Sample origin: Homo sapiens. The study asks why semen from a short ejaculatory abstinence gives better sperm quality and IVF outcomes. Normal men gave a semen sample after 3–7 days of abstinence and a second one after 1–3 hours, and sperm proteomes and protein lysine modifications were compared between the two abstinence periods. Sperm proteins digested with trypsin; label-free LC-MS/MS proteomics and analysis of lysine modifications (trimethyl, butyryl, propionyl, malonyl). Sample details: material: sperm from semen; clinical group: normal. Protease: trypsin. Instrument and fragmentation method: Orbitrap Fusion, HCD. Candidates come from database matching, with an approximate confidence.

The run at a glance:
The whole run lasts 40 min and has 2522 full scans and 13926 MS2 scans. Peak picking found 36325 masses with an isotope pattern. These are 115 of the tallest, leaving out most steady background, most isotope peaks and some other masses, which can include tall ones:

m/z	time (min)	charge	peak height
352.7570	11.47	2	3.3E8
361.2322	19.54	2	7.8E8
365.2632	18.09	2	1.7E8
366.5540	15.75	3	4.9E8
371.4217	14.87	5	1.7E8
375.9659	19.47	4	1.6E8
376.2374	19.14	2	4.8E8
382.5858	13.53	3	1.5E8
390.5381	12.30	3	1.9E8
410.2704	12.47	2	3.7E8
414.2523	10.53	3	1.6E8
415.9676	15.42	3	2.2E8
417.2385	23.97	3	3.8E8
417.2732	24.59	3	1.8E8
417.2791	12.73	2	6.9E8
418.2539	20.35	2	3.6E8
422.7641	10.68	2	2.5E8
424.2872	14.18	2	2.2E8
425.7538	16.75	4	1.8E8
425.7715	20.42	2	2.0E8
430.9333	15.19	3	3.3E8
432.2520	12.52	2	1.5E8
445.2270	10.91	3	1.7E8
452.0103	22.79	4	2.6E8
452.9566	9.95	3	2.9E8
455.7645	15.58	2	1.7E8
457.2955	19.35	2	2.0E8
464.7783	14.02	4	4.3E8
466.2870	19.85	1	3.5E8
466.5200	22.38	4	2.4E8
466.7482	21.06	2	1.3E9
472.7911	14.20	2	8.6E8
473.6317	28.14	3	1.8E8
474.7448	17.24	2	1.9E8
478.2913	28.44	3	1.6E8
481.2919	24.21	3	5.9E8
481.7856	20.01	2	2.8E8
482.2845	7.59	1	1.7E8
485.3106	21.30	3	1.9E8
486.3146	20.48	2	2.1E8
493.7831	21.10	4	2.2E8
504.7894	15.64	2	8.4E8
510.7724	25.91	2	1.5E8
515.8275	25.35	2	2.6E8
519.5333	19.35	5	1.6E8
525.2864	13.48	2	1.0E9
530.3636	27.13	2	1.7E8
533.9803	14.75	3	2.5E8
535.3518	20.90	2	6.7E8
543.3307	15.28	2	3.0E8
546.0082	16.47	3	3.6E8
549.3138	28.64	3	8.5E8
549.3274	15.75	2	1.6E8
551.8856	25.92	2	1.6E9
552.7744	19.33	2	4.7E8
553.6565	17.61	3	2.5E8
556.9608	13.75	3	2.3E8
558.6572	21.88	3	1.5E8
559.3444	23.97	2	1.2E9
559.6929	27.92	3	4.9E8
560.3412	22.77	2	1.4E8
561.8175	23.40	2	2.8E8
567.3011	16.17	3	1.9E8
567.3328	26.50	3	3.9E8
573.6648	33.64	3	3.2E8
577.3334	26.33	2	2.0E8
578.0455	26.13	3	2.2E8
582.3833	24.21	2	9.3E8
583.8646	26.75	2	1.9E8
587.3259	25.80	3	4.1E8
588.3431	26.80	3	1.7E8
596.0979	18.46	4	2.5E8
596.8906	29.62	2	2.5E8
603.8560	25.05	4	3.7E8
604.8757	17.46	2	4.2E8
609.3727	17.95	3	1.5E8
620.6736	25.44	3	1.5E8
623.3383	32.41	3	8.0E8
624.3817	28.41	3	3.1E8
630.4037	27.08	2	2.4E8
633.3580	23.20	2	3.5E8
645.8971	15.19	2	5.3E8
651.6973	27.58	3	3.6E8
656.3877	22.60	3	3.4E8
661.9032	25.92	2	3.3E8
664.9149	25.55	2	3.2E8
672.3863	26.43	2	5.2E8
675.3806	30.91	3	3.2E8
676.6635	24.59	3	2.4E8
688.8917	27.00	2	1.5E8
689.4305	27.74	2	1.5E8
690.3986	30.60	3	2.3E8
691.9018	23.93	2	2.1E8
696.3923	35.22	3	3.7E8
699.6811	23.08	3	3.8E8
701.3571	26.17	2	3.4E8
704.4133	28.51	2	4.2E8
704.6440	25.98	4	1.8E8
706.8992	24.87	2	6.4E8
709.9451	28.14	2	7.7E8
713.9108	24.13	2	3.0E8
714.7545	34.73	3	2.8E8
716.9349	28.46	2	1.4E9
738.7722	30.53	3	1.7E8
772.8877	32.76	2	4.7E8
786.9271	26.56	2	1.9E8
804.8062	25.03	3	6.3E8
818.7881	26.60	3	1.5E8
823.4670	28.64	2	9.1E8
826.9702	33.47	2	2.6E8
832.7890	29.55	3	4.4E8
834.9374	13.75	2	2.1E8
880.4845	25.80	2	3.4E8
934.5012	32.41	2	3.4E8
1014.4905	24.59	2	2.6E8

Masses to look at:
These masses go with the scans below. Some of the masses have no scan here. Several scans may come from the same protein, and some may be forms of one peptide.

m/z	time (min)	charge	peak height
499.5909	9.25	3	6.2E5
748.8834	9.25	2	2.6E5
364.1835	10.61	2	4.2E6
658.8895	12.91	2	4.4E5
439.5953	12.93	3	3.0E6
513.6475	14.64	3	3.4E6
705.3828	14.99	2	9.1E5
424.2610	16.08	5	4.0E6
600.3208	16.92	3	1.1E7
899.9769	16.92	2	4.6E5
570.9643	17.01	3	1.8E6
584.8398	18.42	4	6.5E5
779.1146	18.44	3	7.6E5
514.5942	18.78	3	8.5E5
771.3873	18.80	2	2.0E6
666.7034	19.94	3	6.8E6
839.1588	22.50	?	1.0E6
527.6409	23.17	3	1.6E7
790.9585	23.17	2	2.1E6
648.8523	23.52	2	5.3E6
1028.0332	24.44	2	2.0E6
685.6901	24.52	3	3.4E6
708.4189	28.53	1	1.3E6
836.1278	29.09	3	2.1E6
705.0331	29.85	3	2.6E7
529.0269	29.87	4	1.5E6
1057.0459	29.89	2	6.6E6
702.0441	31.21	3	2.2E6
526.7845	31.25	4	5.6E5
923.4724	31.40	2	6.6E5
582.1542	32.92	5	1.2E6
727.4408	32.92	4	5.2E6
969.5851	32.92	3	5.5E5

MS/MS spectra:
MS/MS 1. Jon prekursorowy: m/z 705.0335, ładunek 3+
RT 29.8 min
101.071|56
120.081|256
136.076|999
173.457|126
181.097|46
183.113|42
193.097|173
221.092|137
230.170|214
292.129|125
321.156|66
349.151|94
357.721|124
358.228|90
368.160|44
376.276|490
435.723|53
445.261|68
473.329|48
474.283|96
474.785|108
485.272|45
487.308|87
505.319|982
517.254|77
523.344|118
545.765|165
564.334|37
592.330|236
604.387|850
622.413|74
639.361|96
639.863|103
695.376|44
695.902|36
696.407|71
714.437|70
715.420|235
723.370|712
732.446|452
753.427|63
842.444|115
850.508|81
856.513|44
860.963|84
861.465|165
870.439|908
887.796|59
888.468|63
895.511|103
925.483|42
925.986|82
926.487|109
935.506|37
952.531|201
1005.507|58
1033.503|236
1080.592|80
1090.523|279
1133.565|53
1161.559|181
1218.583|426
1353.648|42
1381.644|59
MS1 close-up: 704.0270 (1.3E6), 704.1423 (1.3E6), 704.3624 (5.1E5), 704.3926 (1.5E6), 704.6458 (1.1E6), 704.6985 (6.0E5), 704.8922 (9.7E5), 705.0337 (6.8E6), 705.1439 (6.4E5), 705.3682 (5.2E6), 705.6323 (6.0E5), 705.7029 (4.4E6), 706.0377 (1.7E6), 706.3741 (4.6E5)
Match: (tmt)-QSFMFYGAGYQVEK(tmt) (0.99)
Protein: Transmembrane protease serine 2 (TMPRSS2, O15393)
Assignments: 376.276: y1, 505.319: y2, 604.387: y3, 732.446: y4, 895.511: y5, 952.531: y6, 1080.592: y8, 358.228: b1, 445.261: b2, 592.330: b3, 723.370: b4, 870.439: b5, 1033.503: b6, 1090.523: b7, 1161.559: b8, 1218.583: b9, 1381.644: b10, 487.308: y2-H2O, 714.437: y4-H2O, 715.420: y4-NH3, 357.721: y4-H2O++, 935.506: y6-NH3, 564.334: a3, 695.376: a4, 842.444: a5, 1005.507: a6, 1133.565: a8, 1353.648: a10, 193.097: int YG-CO, 221.092: int YG, 292.129: int YQ, 349.151: int GYQ, 368.160: int FYG, 101.071: imm(Q), 120.081: imm(F), 136.076: imm(Y), 230.170: cleaved tag

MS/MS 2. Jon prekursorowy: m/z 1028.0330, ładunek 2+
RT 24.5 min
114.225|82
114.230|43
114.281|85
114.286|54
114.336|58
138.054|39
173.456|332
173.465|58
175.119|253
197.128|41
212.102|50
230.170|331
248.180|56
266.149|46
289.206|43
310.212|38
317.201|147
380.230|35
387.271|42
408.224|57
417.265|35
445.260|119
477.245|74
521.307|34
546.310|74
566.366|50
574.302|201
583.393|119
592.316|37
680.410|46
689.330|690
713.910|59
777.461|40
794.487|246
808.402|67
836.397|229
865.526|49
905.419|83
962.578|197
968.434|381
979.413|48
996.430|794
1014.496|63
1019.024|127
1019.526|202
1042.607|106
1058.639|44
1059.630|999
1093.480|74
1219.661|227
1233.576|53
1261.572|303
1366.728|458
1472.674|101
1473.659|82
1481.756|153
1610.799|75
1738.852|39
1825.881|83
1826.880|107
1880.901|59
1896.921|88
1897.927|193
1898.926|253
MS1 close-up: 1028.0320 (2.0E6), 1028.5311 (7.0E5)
Match: (tmt)-SQEDFC(cam)PPAPNPVLVR (0.99)
Protein: Spermatogenesis-associated protein 31D3 (SPATA31D3, P0C874) (or a close relative)
Assignments: 175.119: y1, 387.271: y3, 583.393: y5, 794.487: y7, 865.526: y8, 962.578: y9, 1059.630: y10, 1219.661: y11, 1366.728: y12, 1481.756: y13, 1610.799: y14, 1738.852: y15, 317.201: b1, 445.260: b2, 574.302: b3, 689.330: b4, 836.397: b5, 996.430: b6, 1093.480: b7, 1261.572: b9, 1472.674: b11, 566.366: y5-NH3, 680.410: y6-NH3, 777.461: y7-NH3, 1042.607: y10-NH3, 289.206: a1, 417.265: a2, 546.310: a3, 808.402: a5, 968.434: a6, 1233.576: a9, 1019.024: parent-H2O++, 1019.526: parent-NH3++, 197.128: int PV, 212.102: int PN, 266.149: int PPA, 310.212: int PVL, 408.224: int PNPV, 477.245: int PPAPN, 521.307: int PNPVL, 230.170: cleaved tag

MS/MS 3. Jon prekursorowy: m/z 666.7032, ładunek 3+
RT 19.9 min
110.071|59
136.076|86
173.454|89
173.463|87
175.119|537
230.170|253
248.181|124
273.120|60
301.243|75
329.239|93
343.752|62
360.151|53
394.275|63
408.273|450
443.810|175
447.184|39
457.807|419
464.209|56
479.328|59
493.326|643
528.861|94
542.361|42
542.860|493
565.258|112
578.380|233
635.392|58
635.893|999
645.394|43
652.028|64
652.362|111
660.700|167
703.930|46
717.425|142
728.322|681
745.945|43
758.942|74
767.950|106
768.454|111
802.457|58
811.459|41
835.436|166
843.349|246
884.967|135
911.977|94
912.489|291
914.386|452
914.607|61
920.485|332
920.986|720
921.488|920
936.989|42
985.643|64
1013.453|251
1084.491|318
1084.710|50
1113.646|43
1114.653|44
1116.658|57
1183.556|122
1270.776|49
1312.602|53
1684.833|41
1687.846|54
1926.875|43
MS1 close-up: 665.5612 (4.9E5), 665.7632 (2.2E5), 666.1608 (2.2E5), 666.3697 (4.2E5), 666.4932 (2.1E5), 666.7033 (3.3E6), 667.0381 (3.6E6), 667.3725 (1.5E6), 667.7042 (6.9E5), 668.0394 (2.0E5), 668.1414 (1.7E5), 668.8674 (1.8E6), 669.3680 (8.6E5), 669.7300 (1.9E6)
Match: (tmt)-VK(tmt)EVAVADYTSSDR (0.99)
Protein: 85/88 kDa calcium-independent phospholipase A2 (PLA2G6, O60733)
Assignments: 175.119: y1, 464.209: y4, 565.258: y5, 728.322: y6, 843.349: y7, 914.386: y8, 1013.453: y9, 1084.491: y10, 1183.556: y11, 1312.602: y12, 835.436: y13++, 329.239: b1, 343.752: b2++, 408.273: b3++, 914.607: b4, 457.807: b4++, 985.643: b5, 493.326: b5++, 1084.710: b6, 542.860: b6++, 578.380: b7++, 1270.776: b8, 635.893: b8++, 717.425: b9++, 767.950: b10++, 811.459: b11++, 912.489: b13++, 273.120: y2-NH3, 360.151: y3-NH3, 447.184: y4-NH3, 758.942: b10-H2O++, 802.457: b11-H2O++, 301.243: a1, 660.700: parent-H2O+++, 136.076: imm(Y), 230.170: cleaved tag, 768.454: b10++ iso1

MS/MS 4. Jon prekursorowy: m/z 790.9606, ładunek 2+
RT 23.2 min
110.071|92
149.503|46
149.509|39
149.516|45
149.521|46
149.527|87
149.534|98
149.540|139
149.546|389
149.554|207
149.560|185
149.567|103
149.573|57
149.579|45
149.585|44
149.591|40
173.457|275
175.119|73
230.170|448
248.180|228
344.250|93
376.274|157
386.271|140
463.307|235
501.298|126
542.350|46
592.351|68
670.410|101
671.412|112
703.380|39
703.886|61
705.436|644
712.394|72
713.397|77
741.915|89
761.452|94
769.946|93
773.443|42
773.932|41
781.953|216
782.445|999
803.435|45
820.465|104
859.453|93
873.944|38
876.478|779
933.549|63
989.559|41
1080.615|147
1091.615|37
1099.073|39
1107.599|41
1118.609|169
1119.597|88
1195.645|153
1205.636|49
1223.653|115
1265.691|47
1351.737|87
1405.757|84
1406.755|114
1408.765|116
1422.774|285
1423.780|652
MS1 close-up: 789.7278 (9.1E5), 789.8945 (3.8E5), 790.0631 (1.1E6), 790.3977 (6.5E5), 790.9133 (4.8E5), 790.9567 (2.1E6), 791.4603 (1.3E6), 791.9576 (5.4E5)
Match: (tmt)-RDFIDIESK(tmt) (0.99)
Protein: Lipoprotein lipase (LPL, P06858)
Assignments: 376.274: y1, 463.307: y2, 592.351: y3, 705.436: y4, 820.465: y5, 933.549: y6, 1080.615: y7, 1195.645: y8, 386.271: b1, 501.298: b2, 761.452: b4, 876.478: b5, 989.559: b6, 1118.609: b7, 1205.636: b8, 803.435: y5-NH3, 859.453: b5-NH3, 781.953: parent-H2O++, 782.445: parent-NH3++, 230.170: cleaved tag

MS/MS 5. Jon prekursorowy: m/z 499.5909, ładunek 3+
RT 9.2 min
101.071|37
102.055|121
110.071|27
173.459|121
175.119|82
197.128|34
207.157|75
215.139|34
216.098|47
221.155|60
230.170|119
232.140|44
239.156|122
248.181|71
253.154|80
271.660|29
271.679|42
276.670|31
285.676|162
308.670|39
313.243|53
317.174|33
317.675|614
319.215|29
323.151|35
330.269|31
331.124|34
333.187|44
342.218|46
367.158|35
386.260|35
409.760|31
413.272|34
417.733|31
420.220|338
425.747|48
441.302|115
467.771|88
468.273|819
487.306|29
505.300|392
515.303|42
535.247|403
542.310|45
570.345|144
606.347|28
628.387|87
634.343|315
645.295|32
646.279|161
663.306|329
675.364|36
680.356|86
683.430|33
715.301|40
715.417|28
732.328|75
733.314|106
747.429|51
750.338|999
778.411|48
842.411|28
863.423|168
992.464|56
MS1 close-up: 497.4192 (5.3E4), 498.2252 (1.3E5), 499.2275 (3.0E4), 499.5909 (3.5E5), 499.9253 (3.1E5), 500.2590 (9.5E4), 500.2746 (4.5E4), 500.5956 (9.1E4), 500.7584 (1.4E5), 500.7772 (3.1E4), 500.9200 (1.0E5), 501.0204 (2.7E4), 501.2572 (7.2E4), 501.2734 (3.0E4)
Match: M(ox)K(tmt)ELSQDSTGR (0.99)
Protein: Spermine synthase (SMS, P52788)
Assignments: 175.119: y1, 232.140: y2, 333.187: y3, 420.220: y4, 535.247: y5, 663.306: y6, 750.338: y7, 863.423: y8, 992.464: y9, 675.364: y10++, 505.300: b2, 253.154: b2++, 634.343: b3, 317.675: b3++, 747.429: b4, 417.733: b5++, 645.295: y6-H2O, 646.279: y6-NH3, 323.151: y6-H2O++, 732.328: y7-H2O, 733.314: y7-NH3, 367.158: y7-NH3++, 441.302: b2-CH4SO, 570.345: b3-CH4SO, 308.670: b3-H2O++, 683.430: b4-CH4SO, 606.347: a3, 216.098: int SQ, 331.124: int SQD, 487.306: int K(tmt)E, 101.071: imm(Q), 102.055: imm(E), 230.170: cleaved tag

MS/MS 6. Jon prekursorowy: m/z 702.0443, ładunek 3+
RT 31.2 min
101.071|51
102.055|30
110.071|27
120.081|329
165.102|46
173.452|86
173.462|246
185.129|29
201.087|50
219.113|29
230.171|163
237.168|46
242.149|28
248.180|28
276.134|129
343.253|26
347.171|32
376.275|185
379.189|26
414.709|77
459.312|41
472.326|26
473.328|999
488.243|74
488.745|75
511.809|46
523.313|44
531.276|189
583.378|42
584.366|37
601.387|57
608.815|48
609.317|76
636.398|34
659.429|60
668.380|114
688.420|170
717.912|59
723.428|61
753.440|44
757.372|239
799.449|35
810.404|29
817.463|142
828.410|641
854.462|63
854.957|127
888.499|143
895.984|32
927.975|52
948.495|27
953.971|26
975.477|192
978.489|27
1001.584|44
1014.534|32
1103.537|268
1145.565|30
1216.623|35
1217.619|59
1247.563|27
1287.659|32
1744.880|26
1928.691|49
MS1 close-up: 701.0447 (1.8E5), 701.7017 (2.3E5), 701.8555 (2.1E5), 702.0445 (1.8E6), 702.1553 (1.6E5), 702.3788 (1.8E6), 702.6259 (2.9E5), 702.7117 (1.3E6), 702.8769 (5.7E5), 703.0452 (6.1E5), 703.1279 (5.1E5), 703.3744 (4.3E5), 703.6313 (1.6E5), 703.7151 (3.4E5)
Match: (tmt)-WDPEAFQLAESQPK(tmt) (0.99)
Protein: Dynein axonemal heavy chain 1 (DNAH1, Q9P2D7)
Assignments: 376.275: y1, 473.328: y2, 237.168: y2++, 601.387: y3, 688.420: y4, 817.463: y5, 888.499: y6, 1001.584: y7, 531.276: b2, 757.372: b4, 828.410: b5, 975.477: b6, 1103.537: b7, 1216.623: b8, 1287.659: b9, 583.378: y3-H2O, 584.366: y3-NH3, 799.449: y5-H2O, 810.404: b5-H2O, 185.129: int LA, 201.087: int EA, 219.113: int AF, 242.149: int QL, 276.134: int FQ, 347.171: int AFQ, 101.071: imm(Q), 102.055: imm(E), 120.081: imm(F), 230.171: cleaved tag

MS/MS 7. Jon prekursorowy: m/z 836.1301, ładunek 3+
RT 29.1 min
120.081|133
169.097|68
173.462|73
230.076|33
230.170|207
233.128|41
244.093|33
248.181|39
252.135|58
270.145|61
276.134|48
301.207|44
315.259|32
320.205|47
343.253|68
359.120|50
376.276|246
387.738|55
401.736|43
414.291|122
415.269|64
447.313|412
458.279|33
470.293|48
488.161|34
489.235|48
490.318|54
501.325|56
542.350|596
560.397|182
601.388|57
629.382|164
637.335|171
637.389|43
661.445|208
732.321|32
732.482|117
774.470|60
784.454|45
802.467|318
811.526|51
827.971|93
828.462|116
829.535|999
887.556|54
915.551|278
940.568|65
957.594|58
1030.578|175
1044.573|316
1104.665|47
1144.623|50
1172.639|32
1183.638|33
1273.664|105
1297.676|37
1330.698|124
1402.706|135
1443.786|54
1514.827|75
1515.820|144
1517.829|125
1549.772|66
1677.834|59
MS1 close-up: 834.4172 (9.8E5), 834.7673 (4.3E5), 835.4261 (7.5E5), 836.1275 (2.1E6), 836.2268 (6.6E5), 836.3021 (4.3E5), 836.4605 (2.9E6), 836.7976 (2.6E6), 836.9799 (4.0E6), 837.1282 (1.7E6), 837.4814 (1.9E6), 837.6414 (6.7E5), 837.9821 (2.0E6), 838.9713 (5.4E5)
Match: (tmt)-AIQPYIDNEEFQPATIAK(tmt) (0.99)
Protein: Dynein axonemal heavy chain 1 (DNAH1, Q9P2D7)
Assignments: 376.276: y1, 447.313: y2, 560.397: y3, 661.445: y4, 732.482: y5, 829.535: y6, 415.269: y6++, 957.594: y7, 1104.665: y8, 301.207: b1, 414.291: b2, 542.350: b3, 802.467: b5, 915.551: b6, 1030.578: b7, 1144.623: b8, 1273.664: b9, 1402.706: b10, 1549.772: b11, 1677.834: b12, 811.526: y6-H2O, 940.568: y7-NH3, 470.293: y7-H2O++, 784.454: b5-H2O, 774.470: a5, 887.556: a6, 169.097: int PA, 230.076: int DN, 244.093: int NE, 252.135: int PAT-H2O, 270.145: int PAT, 276.134: int FQ, 359.120: int DNE, 488.161: int DNEE, 489.235: int PYID, 732.321: int PYIDNE, 120.081: imm(F), 230.170: cleaved tag
Probable second peptide in the scan: (tmt)-LGTQPYFFNK(tmt)/2 at m/z 836.98, with 490.318: y2, 501.325: b3, 629.382: b4, 637.389: y3, 1044.573: y6, 1183.638: b8, 1297.676: b9, 1330.698: y9

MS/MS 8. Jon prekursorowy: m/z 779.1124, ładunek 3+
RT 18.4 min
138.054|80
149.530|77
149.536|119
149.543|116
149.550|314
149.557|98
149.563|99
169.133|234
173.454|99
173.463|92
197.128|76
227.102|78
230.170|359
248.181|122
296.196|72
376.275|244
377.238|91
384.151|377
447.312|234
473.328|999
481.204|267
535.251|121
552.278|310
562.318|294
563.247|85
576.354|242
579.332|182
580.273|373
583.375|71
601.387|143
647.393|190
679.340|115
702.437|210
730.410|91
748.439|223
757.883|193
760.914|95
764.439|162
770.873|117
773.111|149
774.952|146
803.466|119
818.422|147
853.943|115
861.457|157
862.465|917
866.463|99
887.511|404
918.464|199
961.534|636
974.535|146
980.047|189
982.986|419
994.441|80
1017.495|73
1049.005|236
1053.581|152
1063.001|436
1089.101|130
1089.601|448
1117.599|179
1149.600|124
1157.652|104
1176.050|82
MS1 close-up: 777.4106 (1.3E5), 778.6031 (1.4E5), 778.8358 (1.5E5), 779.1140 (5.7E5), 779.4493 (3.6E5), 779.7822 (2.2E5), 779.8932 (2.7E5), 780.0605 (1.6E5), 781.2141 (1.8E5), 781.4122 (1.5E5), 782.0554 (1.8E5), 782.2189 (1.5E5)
Match: (tmt)-FGGAPAGPAGTGK(tmt)TETTK(tmt) (0.90)
Protein: Dynein axonemal heavy chain 1 (DNAH1, Q9P2D7)
Assignments: 376.275: y1, 774.952: y11++, 803.466: y12++, 887.511: y14++, 980.047: y17++, 377.238: b1, 562.318: b4, 730.410: b6, 764.439: b13++, 773.111: parent-H2O+++, 230.170: cleaved tag

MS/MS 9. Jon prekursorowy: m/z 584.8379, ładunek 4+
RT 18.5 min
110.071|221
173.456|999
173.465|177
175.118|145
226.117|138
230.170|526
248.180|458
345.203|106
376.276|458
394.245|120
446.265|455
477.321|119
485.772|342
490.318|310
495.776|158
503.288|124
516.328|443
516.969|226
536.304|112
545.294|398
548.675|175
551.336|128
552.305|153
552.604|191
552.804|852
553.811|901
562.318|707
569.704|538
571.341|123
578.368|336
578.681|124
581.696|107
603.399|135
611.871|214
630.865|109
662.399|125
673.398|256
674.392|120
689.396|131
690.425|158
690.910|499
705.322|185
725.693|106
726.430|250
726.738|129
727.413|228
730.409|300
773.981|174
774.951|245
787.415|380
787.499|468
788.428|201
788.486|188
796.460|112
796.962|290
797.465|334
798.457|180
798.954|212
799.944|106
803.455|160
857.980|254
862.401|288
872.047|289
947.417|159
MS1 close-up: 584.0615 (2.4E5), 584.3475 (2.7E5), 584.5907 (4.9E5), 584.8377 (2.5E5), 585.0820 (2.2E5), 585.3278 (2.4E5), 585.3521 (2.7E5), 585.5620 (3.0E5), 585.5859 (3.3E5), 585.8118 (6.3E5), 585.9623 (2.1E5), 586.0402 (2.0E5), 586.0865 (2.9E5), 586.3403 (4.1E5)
Match: (tmt)-FGGAPAGPAGTGK(tmt)TETTK(tmt) with an M+1 precursor (0.99)
Protein: Dynein axonemal heavy chain 1 (DNAH1, Q9P2D7)
Assignments: 376.276: y1, 477.321: y2, 578.368: y3, 611.871: y7++, 662.399: y8++, 690.910: y9++, 726.430: y10++, 774.951: y11++, 516.969: y11+++, 803.455: y12++, 562.318: b4, 730.409: b6, 787.415: b7, 689.396: y4-H2O, 345.203: y4-H2O++, 226.117: int GAP, 230.170: cleaved tag

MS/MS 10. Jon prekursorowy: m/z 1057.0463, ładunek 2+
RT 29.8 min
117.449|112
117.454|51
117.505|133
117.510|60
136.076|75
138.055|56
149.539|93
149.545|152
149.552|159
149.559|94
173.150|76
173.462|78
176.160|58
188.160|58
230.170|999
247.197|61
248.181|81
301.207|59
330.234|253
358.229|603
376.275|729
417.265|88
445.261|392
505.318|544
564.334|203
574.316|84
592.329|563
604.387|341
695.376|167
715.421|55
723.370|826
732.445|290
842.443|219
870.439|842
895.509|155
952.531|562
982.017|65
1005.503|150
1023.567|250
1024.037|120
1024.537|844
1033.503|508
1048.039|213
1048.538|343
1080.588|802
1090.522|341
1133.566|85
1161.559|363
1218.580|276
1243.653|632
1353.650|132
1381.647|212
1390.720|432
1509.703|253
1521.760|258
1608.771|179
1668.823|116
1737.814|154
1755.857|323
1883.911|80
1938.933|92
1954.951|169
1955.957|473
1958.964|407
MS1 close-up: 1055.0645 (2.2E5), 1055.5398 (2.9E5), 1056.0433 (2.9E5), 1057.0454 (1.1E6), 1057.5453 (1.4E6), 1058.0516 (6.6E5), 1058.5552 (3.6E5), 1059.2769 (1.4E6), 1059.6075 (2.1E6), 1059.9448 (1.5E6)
Same neutral mass as scan 1, in a different charge state and at about the same time. Shared peaks include scan 1's b10, y1, y2, y3, y4, y5, y6 and y8.
Match: (tmt)-QSFMFYGAGYQVEK(tmt) (0.99)
Protein: Transmembrane protease serine 2 (TMPRSS2, O15393)
Assignments: 376.275: y1, 505.318: y2, 604.387: y3, 732.445: y4, 895.509: y5, 952.531: y6, 1023.567: y7, 1080.588: y8, 1243.653: y9, 1390.720: y10, 1521.760: y11, 1668.823: y12, 1755.857: y13, 358.229: b1, 445.261: b2, 592.329: b3, 723.370: b4, 870.439: b5, 1033.503: b6, 1090.522: b7, 1161.559: b8, 1218.580: b9, 1381.647: b10, 1509.703: b11, 1608.771: b12, 1737.814: b13, 715.421: y4-NH3, 574.316: b3-H2O, 330.234: a1, 417.265: a2, 564.334: a3, 695.376: a4, 842.443: a5, 1005.503: a6, 1133.566: a8, 1353.650: a10, 1048.039: parent-H2O++, 1048.538: parent-NH3++, 136.076: imm(Y), 230.170: cleaved tag

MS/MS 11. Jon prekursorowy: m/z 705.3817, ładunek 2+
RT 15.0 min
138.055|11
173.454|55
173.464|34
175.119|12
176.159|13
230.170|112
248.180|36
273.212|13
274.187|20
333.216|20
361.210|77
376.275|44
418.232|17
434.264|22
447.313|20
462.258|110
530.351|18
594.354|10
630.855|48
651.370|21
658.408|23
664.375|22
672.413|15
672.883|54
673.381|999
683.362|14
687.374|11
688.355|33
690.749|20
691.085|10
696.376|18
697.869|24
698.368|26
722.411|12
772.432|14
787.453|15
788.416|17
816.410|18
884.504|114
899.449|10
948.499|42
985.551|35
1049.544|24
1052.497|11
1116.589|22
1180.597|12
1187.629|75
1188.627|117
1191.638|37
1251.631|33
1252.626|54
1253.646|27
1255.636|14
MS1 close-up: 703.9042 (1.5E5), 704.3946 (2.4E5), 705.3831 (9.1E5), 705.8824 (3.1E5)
Match: (tmt)-MTPEQM(ox)AK(tmt) (0.99)
Protein: Unconventional myosin-VI (MYO6, Q9UM54)
Assignments: 376.275: y1, 447.313: y2, 594.354: y3, 722.411: y4, 948.499: y6, 1049.544: y7, 361.210: b1, 462.258: b2, 688.355: b4, 816.410: b5, 530.351: y3-CH4SO, 658.408: y4-CH4SO, 787.453: y5-CH4SO, 884.504: y6-CH4SO, 985.551: y7-CH4SO, 899.449: b6-CH4SO, 333.216: a1, 434.264: a2, 788.416: a5, 673.381: parent-CH4SO++, 696.376: parent-H2O++, 230.170: cleaved tag

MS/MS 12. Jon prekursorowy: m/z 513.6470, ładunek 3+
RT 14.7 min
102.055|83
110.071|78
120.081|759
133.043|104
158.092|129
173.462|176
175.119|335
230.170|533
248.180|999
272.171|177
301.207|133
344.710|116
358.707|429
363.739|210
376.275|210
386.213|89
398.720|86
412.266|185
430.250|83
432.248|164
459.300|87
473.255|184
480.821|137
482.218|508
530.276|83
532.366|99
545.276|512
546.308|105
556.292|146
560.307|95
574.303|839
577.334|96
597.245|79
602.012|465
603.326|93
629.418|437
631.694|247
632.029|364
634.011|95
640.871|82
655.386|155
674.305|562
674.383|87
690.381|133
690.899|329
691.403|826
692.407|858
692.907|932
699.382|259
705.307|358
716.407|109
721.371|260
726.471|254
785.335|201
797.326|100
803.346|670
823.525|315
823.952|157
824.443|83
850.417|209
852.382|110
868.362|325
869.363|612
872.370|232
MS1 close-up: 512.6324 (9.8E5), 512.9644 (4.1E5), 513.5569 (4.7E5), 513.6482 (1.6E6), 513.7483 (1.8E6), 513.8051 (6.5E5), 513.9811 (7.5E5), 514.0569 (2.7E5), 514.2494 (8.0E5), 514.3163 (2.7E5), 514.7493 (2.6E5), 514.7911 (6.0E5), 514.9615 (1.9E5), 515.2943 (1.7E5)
Match: (tmt)-AMQRPPPGVK(tmt) (0.99)
Protein: Dynein axonemal heavy chain 1 (DNAH1, Q9P2D7)
Assignments: 376.275: y1, 532.366: y3, 629.418: y4, 726.471: y5, 363.739: y5++, 823.525: y6, 412.266: y6++, 301.207: b1, 432.248: b2, 560.307: b3, 716.407: b4, 358.707: b4++, 699.382: b4-NH3, 398.720: b5-NH3++, 230.170: cleaved tag

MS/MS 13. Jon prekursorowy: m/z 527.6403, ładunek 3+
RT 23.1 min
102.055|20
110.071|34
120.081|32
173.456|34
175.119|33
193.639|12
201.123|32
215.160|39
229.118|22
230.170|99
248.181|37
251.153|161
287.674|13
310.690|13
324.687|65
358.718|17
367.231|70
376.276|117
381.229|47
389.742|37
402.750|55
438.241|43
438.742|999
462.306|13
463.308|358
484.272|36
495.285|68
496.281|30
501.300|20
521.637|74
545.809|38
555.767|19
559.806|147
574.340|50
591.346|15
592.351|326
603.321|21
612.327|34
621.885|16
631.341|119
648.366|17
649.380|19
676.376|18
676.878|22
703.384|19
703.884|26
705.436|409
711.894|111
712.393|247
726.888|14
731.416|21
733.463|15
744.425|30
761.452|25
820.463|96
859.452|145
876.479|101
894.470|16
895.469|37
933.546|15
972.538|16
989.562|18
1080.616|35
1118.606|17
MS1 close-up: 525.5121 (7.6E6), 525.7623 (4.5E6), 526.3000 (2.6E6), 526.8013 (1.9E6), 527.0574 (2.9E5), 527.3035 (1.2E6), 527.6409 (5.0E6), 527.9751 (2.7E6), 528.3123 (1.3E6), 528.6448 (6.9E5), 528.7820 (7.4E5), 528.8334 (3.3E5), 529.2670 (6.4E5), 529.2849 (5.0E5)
Same neutral mass as scan 4, in a different charge state and at about the same time. The peaks in common include that scan's b7, y1, y2, y3, y4, y5, y6 and y7.
Match: (tmt)-RDFIDIESK(tmt) (0.99)
Protein: Lipoprotein lipase (LPL, P06858)
Assignments: 376.276: y1, 463.308: y2, 592.351: y3, 705.436: y4, 820.463: y5, 933.546: y6, 1080.616: y7, 193.639: b1++, 501.300: b2, 251.153: b2++, 648.366: b3, 324.687: b3++, 761.452: b4, 381.229: b4++, 876.479: b5, 438.742: b5++, 989.562: b6, 495.285: b6++, 1118.606: b7, 559.806: b7++, 603.321: b8++, 574.340: y3-H2O, 287.674: y3-H2O++, 484.272: b2-NH3, 631.341: b3-NH3, 744.425: b4-NH3, 859.452: b5-NH3, 972.538: b6-NH3, 521.637: parent-H2O+++, 201.123: int ID-CO, 229.118: int ID, 102.055: imm(E), 120.081: imm(F), 230.170: cleaved tag

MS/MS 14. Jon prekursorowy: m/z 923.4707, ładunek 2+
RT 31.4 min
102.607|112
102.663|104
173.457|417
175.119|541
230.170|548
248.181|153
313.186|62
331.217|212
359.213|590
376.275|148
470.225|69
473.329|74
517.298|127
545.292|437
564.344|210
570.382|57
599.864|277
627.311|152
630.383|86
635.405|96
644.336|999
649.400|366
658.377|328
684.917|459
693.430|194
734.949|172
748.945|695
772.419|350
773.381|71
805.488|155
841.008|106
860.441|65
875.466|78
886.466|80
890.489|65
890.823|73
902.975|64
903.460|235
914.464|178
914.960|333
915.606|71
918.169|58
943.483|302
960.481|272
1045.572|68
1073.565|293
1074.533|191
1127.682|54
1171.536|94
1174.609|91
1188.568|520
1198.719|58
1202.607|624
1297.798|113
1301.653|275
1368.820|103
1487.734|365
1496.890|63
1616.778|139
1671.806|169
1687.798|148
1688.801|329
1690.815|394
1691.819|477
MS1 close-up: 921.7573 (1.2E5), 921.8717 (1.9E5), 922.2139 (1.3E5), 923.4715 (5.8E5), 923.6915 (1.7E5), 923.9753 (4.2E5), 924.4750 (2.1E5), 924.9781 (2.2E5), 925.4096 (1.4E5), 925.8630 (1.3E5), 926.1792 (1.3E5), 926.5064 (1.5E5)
Match: (tmt)-EWINMGLEPGSLDR (0.99)
Protein: Dynein axonemal heavy chain 1 (DNAH1, Q9P2D7)
Assignments: 175.119: y1, 644.336: y6, 773.381: y7, 886.466: y8, 943.483: y9, 1074.533: y10, 1188.568: y11, 1301.653: y12, 1487.734: y13, 359.213: b1, 545.292: b2, 658.377: b3, 772.419: b4, 903.460: b5, 960.481: b6, 1073.565: b7, 1202.607: b8, 627.311: y6-NH3, 1171.536: y11-NH3, 331.217: a1, 517.298: a2, 630.383: a3, 875.466: a5, 1045.572: a7, 1174.609: a8, 914.464: parent-H2O++, 914.960: parent-NH3++, 470.225: int PGSLD, 230.170: cleaved tag

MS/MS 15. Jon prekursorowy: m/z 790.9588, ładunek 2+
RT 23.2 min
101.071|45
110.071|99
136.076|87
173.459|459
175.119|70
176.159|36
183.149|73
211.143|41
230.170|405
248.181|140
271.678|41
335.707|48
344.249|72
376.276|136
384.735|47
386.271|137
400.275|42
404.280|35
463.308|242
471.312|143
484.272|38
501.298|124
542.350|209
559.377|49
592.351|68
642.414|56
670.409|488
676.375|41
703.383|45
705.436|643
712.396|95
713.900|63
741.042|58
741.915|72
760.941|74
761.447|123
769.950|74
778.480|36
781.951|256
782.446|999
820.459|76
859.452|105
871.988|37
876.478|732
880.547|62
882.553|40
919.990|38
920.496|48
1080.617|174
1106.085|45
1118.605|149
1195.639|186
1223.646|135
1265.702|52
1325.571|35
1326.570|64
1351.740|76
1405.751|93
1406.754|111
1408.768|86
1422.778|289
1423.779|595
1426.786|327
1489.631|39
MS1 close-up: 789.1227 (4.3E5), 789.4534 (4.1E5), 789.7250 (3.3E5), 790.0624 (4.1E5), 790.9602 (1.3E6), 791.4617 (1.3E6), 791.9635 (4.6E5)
The same precursor as scan 4 and at about the same time. Shared peaks include that scan's b7, y1, y2, y3, y4, y5, y7 and y8.
Match: (tmt)-RDFIDIESK(tmt) (0.99)
Protein: Lipoprotein lipase (LPL, P06858)
Assignments: 376.276: y1, 463.308: y2, 592.351: y3, 705.436: y4, 820.459: y5, 1080.617: y7, 1195.639: y8, 386.271: b1, 501.298: b2, 761.447: b4, 876.478: b5, 1118.605: b7, 484.272: b2-NH3, 859.452: b5-NH3, 781.951: parent-H2O++, 782.446: parent-NH3++, 230.170: cleaved tag

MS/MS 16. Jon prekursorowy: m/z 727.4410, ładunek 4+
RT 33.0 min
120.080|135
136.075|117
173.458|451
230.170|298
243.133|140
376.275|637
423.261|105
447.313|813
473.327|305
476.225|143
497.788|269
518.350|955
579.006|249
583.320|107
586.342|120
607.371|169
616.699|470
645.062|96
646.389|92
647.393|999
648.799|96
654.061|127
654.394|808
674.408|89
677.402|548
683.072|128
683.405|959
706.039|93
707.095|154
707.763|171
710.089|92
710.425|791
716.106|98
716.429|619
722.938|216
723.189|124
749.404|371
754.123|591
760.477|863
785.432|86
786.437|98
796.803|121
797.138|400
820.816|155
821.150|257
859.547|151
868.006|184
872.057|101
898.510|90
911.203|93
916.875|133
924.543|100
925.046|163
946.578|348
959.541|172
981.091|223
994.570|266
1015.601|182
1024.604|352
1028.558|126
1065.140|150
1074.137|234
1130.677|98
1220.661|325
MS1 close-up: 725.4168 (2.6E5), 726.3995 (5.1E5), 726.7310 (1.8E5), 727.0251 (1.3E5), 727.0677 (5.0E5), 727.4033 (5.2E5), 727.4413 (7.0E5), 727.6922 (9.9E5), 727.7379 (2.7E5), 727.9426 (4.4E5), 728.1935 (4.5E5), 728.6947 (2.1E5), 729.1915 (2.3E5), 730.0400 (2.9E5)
Match: (tmt)-EK(tmt)EFGDK(tmt)VNLLSVLEAAK(tmt) (0.99)
Protein: Peroxiredoxin-like 2A (PRXL2A, Q9BRX8)
Assignments: 376.275: y1, 447.313: y2, 518.350: y3, 647.393: y4, 760.477: y5, 859.547: y6, 946.578: y7, 872.057: y12++, 423.261: b3++, 868.006: b9++, 579.006: b9+++, 924.543: b10++, 616.699: b10+++, 981.091: b11++, 654.394: b11+++, 1024.604: b12++, 683.405: b12+++, 1074.137: b13++, 716.429: b13+++, 1130.677: b14++, 754.123: b14+++, 797.138: b15+++, 820.816: b16+++, 1015.601: b12-H2O++, 1065.140: b13-H2O++, 722.938: parent-H2O++++, 723.189: parent-NH3++++, 243.133: int LE, 120.080: imm(F), 230.170: cleaved tag, 821.150: b16+++ iso1, 925.046: b10++ iso1

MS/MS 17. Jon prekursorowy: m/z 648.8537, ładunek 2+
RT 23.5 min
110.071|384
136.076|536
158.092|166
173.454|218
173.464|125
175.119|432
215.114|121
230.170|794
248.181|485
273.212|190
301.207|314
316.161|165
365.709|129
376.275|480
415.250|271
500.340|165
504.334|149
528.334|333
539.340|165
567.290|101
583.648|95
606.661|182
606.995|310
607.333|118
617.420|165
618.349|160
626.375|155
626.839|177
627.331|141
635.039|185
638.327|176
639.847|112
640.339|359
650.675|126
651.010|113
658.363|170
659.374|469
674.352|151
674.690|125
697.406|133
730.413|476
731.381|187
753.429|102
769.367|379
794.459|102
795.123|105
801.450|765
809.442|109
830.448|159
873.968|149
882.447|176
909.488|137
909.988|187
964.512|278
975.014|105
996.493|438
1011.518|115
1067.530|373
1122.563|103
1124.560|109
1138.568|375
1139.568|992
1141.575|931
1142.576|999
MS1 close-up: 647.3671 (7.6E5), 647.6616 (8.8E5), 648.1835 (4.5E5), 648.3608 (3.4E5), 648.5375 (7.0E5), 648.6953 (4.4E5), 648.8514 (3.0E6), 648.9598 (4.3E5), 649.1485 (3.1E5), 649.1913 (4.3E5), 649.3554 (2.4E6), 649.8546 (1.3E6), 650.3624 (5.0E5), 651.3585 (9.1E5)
Match: (tmt)-ANLMAAYTGR (0.99)
Protein: Dynein axonemal heavy chain 1 (DNAH1, Q9P2D7)
Assignments: 175.119: y1, 567.290: y5, 638.327: y6, 769.367: y7, 882.447: y8, 996.493: y9, 301.207: b1, 415.250: b2, 528.334: b3, 659.374: b4, 730.413: b5, 801.450: b6, 964.512: b7, 158.092: y1-NH3, 215.114: y2-NH3, 316.161: y3-NH3, 273.212: a1, 500.340: a3, 639.847: parent-H2O++, 640.339: parent-NH3++, 136.076: imm(Y), 230.170: cleaved tag

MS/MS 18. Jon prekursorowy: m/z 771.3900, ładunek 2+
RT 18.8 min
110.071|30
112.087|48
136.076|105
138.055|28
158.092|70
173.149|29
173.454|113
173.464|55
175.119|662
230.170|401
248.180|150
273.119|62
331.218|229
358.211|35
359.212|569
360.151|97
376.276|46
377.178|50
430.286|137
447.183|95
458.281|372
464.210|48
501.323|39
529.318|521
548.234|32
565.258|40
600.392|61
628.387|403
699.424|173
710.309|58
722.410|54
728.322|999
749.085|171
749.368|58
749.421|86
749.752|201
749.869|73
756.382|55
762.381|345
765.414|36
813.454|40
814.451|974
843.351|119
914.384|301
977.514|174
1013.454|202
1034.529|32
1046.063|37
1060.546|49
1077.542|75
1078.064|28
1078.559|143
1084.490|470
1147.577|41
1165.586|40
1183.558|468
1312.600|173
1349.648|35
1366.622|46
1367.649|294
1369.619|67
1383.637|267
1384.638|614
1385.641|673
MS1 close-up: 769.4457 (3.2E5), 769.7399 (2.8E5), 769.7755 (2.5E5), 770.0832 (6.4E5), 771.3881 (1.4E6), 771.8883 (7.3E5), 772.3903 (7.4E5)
Compared with scan 3, the neutral mass is about 456.32 Da lighter. The peaks in common include that scan's y4, y5, y6, y7, y8, y9, y10 and y11. Moved by the same mass: that scan's b4 to 458.281 (b2 here), b5 to 529.318 (b3 here), b6 to 628.387 (b4 here), b8 to 814.451 (b6 here).
Match: (tmt)-EVAVADYTSSDR (0.99)
Protein: 85/88 kDa calcium-independent phospholipase A2 (PLA2G6, O60733)
Assignments: 175.119: y1, 377.178: y3, 464.210: y4, 565.258: y5, 728.322: y6, 843.351: y7, 914.384: y8, 1013.454: y9, 1084.490: y10, 1183.558: y11, 359.212: b1, 458.281: b2, 529.318: b3, 628.387: b4, 699.424: b5, 814.451: b6, 977.514: b7, 1078.559: b8, 1165.586: b9, 1367.649: b11, 158.092: y1-NH3, 273.119: y2-NH3, 360.151: y3-NH3, 447.183: y4-NH3, 548.234: y5-NH3, 710.309: y6-H2O, 1060.546: b8-H2O, 1147.577: b9-H2O, 1349.648: b11-H2O, 331.218: a1, 430.286: a2, 501.323: a3, 600.392: a4, 762.381: parent-H2O++, 112.087: imm(R-NH3), 136.076: imm(Y), 230.170: cleaved tag

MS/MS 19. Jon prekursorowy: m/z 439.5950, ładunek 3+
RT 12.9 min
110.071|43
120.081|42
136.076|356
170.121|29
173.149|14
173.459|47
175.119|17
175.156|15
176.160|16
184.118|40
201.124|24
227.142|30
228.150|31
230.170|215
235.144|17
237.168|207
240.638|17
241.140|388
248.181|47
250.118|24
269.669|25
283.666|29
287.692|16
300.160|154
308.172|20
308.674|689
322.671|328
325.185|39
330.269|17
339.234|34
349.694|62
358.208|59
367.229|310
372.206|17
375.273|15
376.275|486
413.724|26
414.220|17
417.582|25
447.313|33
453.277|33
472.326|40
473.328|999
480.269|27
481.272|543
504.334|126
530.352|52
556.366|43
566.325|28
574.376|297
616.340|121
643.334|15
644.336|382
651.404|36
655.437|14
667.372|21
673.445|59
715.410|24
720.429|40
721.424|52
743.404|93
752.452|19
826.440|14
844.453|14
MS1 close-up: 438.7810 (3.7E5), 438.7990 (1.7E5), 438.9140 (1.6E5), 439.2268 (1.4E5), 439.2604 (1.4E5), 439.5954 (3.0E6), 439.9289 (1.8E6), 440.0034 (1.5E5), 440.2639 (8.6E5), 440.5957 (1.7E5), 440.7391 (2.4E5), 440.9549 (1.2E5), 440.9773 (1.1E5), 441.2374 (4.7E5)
Match: (tmt)-HNYVTPK(tmt) (0.99)
Protein: Dynein axonemal heavy chain 1 (DNAH1, Q9P2D7)
Assignments: 376.275: y1, 473.328: y2, 237.168: y2++, 574.376: y3, 287.692: y3++, 673.445: y4, 367.229: b1, 184.118: b1++, 481.272: b2, 241.140: b2++, 644.336: b3, 322.671: b3++, 743.404: b4, 372.206: b4++, 844.453: b5, 556.366: y3-H2O, 655.437: y4-H2O, 826.440: b5-H2O, 413.724: b5-H2O++, 414.220: b5-NH3++, 339.234: a1, 453.277: a2, 616.340: a3, 715.410: a4, 201.124: int VT, 110.071: imm(H), 136.076: imm(Y), 230.170: cleaved tag
Probable second peptide in the scan: (tmt)-HAQTFGAK(tmt)/3 at m/z 439.93, with 447.313: y2, 504.334: y3, 566.325: b3, 651.404: y4, 667.372: b4, 752.452: y5

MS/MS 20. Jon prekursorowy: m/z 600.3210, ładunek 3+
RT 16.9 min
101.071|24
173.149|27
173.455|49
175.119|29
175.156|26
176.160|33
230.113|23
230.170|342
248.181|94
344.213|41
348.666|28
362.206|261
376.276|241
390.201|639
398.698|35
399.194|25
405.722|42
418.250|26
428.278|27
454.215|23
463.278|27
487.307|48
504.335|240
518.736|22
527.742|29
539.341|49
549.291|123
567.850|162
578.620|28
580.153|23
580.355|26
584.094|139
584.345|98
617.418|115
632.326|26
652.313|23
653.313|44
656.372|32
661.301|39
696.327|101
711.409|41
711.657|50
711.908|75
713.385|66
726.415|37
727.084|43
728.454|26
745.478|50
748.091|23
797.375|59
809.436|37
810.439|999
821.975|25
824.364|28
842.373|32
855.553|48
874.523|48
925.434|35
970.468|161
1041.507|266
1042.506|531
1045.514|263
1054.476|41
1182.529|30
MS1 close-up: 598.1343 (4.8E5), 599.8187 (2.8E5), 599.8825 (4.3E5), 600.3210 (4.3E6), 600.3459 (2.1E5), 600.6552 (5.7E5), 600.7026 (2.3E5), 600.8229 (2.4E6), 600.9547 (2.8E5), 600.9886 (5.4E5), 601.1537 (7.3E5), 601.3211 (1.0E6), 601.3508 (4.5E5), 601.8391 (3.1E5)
Match: (tmt)-STMM(ox)TQEQIQK(tmt) (0.98)
Protein: Unconventional myosin-VI (MYO6, Q9UM54)
Assignments: 376.276: y1, 504.335: y2, 617.418: y3, 745.478: y4, 874.523: y5, 418.250: b2, 549.291: b3, 696.327: b4, 797.375: b5, 925.434: b6, 1054.476: b7, 1182.529: b8, 487.307: y2-NH3, 728.454: y4-NH3, 632.326: b4-CH4SO, 101.071: imm(Q), 230.170: cleaved tag

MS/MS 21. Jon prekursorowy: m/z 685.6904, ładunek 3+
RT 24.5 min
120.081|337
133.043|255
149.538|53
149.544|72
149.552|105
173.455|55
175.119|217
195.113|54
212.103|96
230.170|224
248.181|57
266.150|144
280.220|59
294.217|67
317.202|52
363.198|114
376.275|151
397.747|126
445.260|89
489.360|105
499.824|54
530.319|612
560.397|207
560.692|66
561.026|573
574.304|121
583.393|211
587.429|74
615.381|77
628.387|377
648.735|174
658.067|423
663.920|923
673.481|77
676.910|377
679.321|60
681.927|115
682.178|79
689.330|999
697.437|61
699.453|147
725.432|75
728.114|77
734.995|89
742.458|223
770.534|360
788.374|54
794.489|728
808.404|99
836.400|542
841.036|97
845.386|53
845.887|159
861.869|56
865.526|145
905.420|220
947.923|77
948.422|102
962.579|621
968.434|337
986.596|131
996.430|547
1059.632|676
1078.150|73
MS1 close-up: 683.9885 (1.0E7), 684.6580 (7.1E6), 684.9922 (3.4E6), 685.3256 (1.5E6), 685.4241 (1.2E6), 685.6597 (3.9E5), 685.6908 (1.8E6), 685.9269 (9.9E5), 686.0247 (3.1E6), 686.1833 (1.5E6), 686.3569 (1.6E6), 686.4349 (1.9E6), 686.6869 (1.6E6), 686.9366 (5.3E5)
Same neutral mass as scan 2, in a different charge state and at about the same time. Shared peaks include scan 2's b5, b6, y1, y5, y7, y8, y9 and y10.
Match: (tmt)-SQEDFC(cam)PPAPNPVLVR (0.99)
Protein: Spermatogenesis-associated protein 31D3 (SPATA31D3, P0C874) (or a close relative)
Assignments: 175.119: y1, 583.393: y5, 697.437: y6, 794.489: y7, 397.747: y7++, 865.526: y8, 962.579: y9, 1059.632: y10, 530.319: y10++, 317.202: b1, 445.260: b2, 574.304: b3, 689.330: b4, 836.400: b5, 996.430: b6, 808.404: a5, 968.434: a6, 195.113: int PP, 212.103: int PN, 266.150: int PPA, 120.081: imm(F), 133.043: imm(C(cam)), 230.170: cleaved tag

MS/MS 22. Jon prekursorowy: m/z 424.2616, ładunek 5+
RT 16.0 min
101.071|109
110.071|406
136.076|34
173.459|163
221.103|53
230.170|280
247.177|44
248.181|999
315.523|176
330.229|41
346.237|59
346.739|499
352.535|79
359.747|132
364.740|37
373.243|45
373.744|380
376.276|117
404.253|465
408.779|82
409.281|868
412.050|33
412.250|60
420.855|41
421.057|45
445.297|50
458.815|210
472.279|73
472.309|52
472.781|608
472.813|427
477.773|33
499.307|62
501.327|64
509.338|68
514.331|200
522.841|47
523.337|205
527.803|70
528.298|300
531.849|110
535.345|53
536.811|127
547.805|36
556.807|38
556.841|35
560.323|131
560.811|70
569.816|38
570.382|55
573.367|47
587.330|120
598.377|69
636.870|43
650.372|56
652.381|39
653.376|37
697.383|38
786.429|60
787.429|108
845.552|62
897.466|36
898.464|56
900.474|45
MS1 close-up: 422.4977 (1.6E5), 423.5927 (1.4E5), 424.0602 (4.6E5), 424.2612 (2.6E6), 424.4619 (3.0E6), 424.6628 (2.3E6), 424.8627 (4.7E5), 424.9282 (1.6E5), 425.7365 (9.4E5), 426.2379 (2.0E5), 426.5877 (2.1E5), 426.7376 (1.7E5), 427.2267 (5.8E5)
Match: unassigned

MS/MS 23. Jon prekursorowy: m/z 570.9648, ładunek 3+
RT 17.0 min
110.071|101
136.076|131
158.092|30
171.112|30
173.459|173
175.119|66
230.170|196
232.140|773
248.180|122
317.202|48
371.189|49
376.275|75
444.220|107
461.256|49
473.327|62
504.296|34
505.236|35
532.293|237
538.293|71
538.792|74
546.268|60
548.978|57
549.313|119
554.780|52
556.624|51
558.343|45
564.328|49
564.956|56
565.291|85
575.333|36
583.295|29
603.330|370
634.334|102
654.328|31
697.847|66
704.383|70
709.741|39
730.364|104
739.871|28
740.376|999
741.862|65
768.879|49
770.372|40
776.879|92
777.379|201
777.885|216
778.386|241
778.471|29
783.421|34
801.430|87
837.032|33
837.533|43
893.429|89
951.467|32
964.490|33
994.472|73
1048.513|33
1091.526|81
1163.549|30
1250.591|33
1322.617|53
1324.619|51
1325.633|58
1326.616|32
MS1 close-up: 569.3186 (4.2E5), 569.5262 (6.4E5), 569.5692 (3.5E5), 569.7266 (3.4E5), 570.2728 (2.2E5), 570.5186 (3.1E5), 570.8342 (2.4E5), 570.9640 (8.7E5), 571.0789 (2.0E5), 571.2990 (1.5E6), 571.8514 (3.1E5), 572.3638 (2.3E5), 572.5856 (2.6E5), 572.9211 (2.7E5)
Match: (tmt)-SSGAAPTYFRPN(deam)GR (0.99)
Protein: 85/88 kDa calcium-independent phospholipase A2 (PLA2G6, O60733)
Assignments: 175.119: y1, 232.140: y2, 444.220: y4, 554.780: y9++, 654.328: y12++, 697.847: y13++, 317.202: b1, 461.256: b3, 532.293: b4, 603.330: b5, 801.430: b7, 964.490: b8, 634.334: b10++, 740.376: b12++, 768.879: b13++, 158.092: y1-NH3, 583.295: y5-NH3, 730.364: y6-NH3, 893.429: y7-NH3, 994.472: y8-NH3, 1091.526: y9-NH3, 546.268: y9-NH3++, 783.421: b7-H2O, 504.296: a4, 575.333: a5, 564.956: parent-H2O+++, 565.291: parent-NH3+++, 136.076: imm(Y), 230.170: cleaved tag

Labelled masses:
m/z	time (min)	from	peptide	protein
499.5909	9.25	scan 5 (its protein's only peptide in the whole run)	M(ox)K(tmt)ELSQDSTGR	SMS (rests on one peptide)
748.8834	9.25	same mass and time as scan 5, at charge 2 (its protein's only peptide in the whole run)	M(ox)K(tmt)ELSQDSTGR	SMS (rests on one peptide)
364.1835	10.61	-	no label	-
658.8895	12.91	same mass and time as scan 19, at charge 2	(tmt)-HNYVTPK(tmt)	DNAH1
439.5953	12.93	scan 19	(tmt)-HNYVTPK(tmt)	DNAH1
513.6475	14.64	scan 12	(tmt)-AMQRPPPGVK(tmt)	DNAH1
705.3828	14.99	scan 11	(tmt)-MTPEQM(ox)AK(tmt)	MYO6
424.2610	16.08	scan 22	no label	-
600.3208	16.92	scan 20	(tmt)-STMM(ox)TQEQIQK(tmt)	MYO6
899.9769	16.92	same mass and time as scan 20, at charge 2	(tmt)-STMM(ox)TQEQIQK(tmt)	MYO6
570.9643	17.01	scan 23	(tmt)-SSGAAPTYFRPN(deam)GR	PLA2G6
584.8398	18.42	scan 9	(tmt)-FGGAPAGPAGTGK(tmt)TETTK(tmt) with an M+1 precursor	DNAH1
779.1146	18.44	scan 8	(tmt)-FGGAPAGPAGTGK(tmt)TETTK(tmt)	DNAH1
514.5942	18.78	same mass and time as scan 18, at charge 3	(tmt)-EVAVADYTSSDR	PLA2G6
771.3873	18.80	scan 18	(tmt)-EVAVADYTSSDR	PLA2G6
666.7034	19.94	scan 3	(tmt)-VK(tmt)EVAVADYTSSDR	PLA2G6
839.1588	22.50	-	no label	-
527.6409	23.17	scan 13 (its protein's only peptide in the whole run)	(tmt)-RDFIDIESK(tmt)	LPL (rests on one peptide)
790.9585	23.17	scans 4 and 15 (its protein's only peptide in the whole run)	(tmt)-RDFIDIESK(tmt)	LPL (rests on one peptide)
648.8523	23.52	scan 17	(tmt)-ANLMAAYTGR	DNAH1
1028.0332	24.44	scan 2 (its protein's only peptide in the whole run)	(tmt)-SQEDFC(cam)PPAPNPVLVR	SPATA31D3 (or a close relative) (rests on one peptide)
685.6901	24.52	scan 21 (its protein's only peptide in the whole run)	(tmt)-SQEDFC(cam)PPAPNPVLVR	SPATA31D3 (or a close relative) (rests on one peptide)
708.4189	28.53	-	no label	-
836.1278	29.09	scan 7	(tmt)-AIQPYIDNEEFQPATIAK(tmt)	DNAH1
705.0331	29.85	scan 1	(tmt)-QSFMFYGAGYQVEK(tmt)	TMPRSS2
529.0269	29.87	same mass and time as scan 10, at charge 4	(tmt)-QSFMFYGAGYQVEK(tmt)	TMPRSS2
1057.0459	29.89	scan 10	(tmt)-QSFMFYGAGYQVEK(tmt)	TMPRSS2
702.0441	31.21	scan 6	(tmt)-WDPEAFQLAESQPK(tmt)	DNAH1
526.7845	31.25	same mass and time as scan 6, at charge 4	(tmt)-WDPEAFQLAESQPK(tmt)	DNAH1
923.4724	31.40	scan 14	(tmt)-EWINMGLEPGSLDR	DNAH1
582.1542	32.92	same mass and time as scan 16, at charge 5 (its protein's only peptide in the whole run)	(tmt)-EK(tmt)EFGDK(tmt)VNLLSVLEAAK(tmt)	PRXL2A (rests on one peptide)
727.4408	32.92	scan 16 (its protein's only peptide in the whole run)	(tmt)-EK(tmt)EFGDK(tmt)VNLLSVLEAAK(tmt)	PRXL2A (rests on one peptide)
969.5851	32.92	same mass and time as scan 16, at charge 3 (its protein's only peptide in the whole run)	(tmt)-EK(tmt)EFGDK(tmt)VNLLSVLEAAK(tmt)	PRXL2A (rests on one peptide)

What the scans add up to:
- Scans 3, 18 and 23: 3 peptides of 85/88 kDa calcium-independent phospholipase A2 (PLA2G6, O60733). These scans cover residues 24-37 and 636-649 of its 806 residues.
- Scans 6, 7, 8, 9, 12, 14, 17 and 19: 7 peptides of Dynein axonemal heavy chain 1 (DNAH1, Q9P2D7). These scans cover residues 260-273, 1575-1592, 2696-2705, 2799-2805, 2940-2949, 3011-3028 and 4176-4189 of its 4265 residues.
- Scans 11 and 20: 2 peptides of Unconventional myosin-VI (MYO6, Q9UM54). These scans cover residues 887-897 and 1053-1060 of its 1294 residues.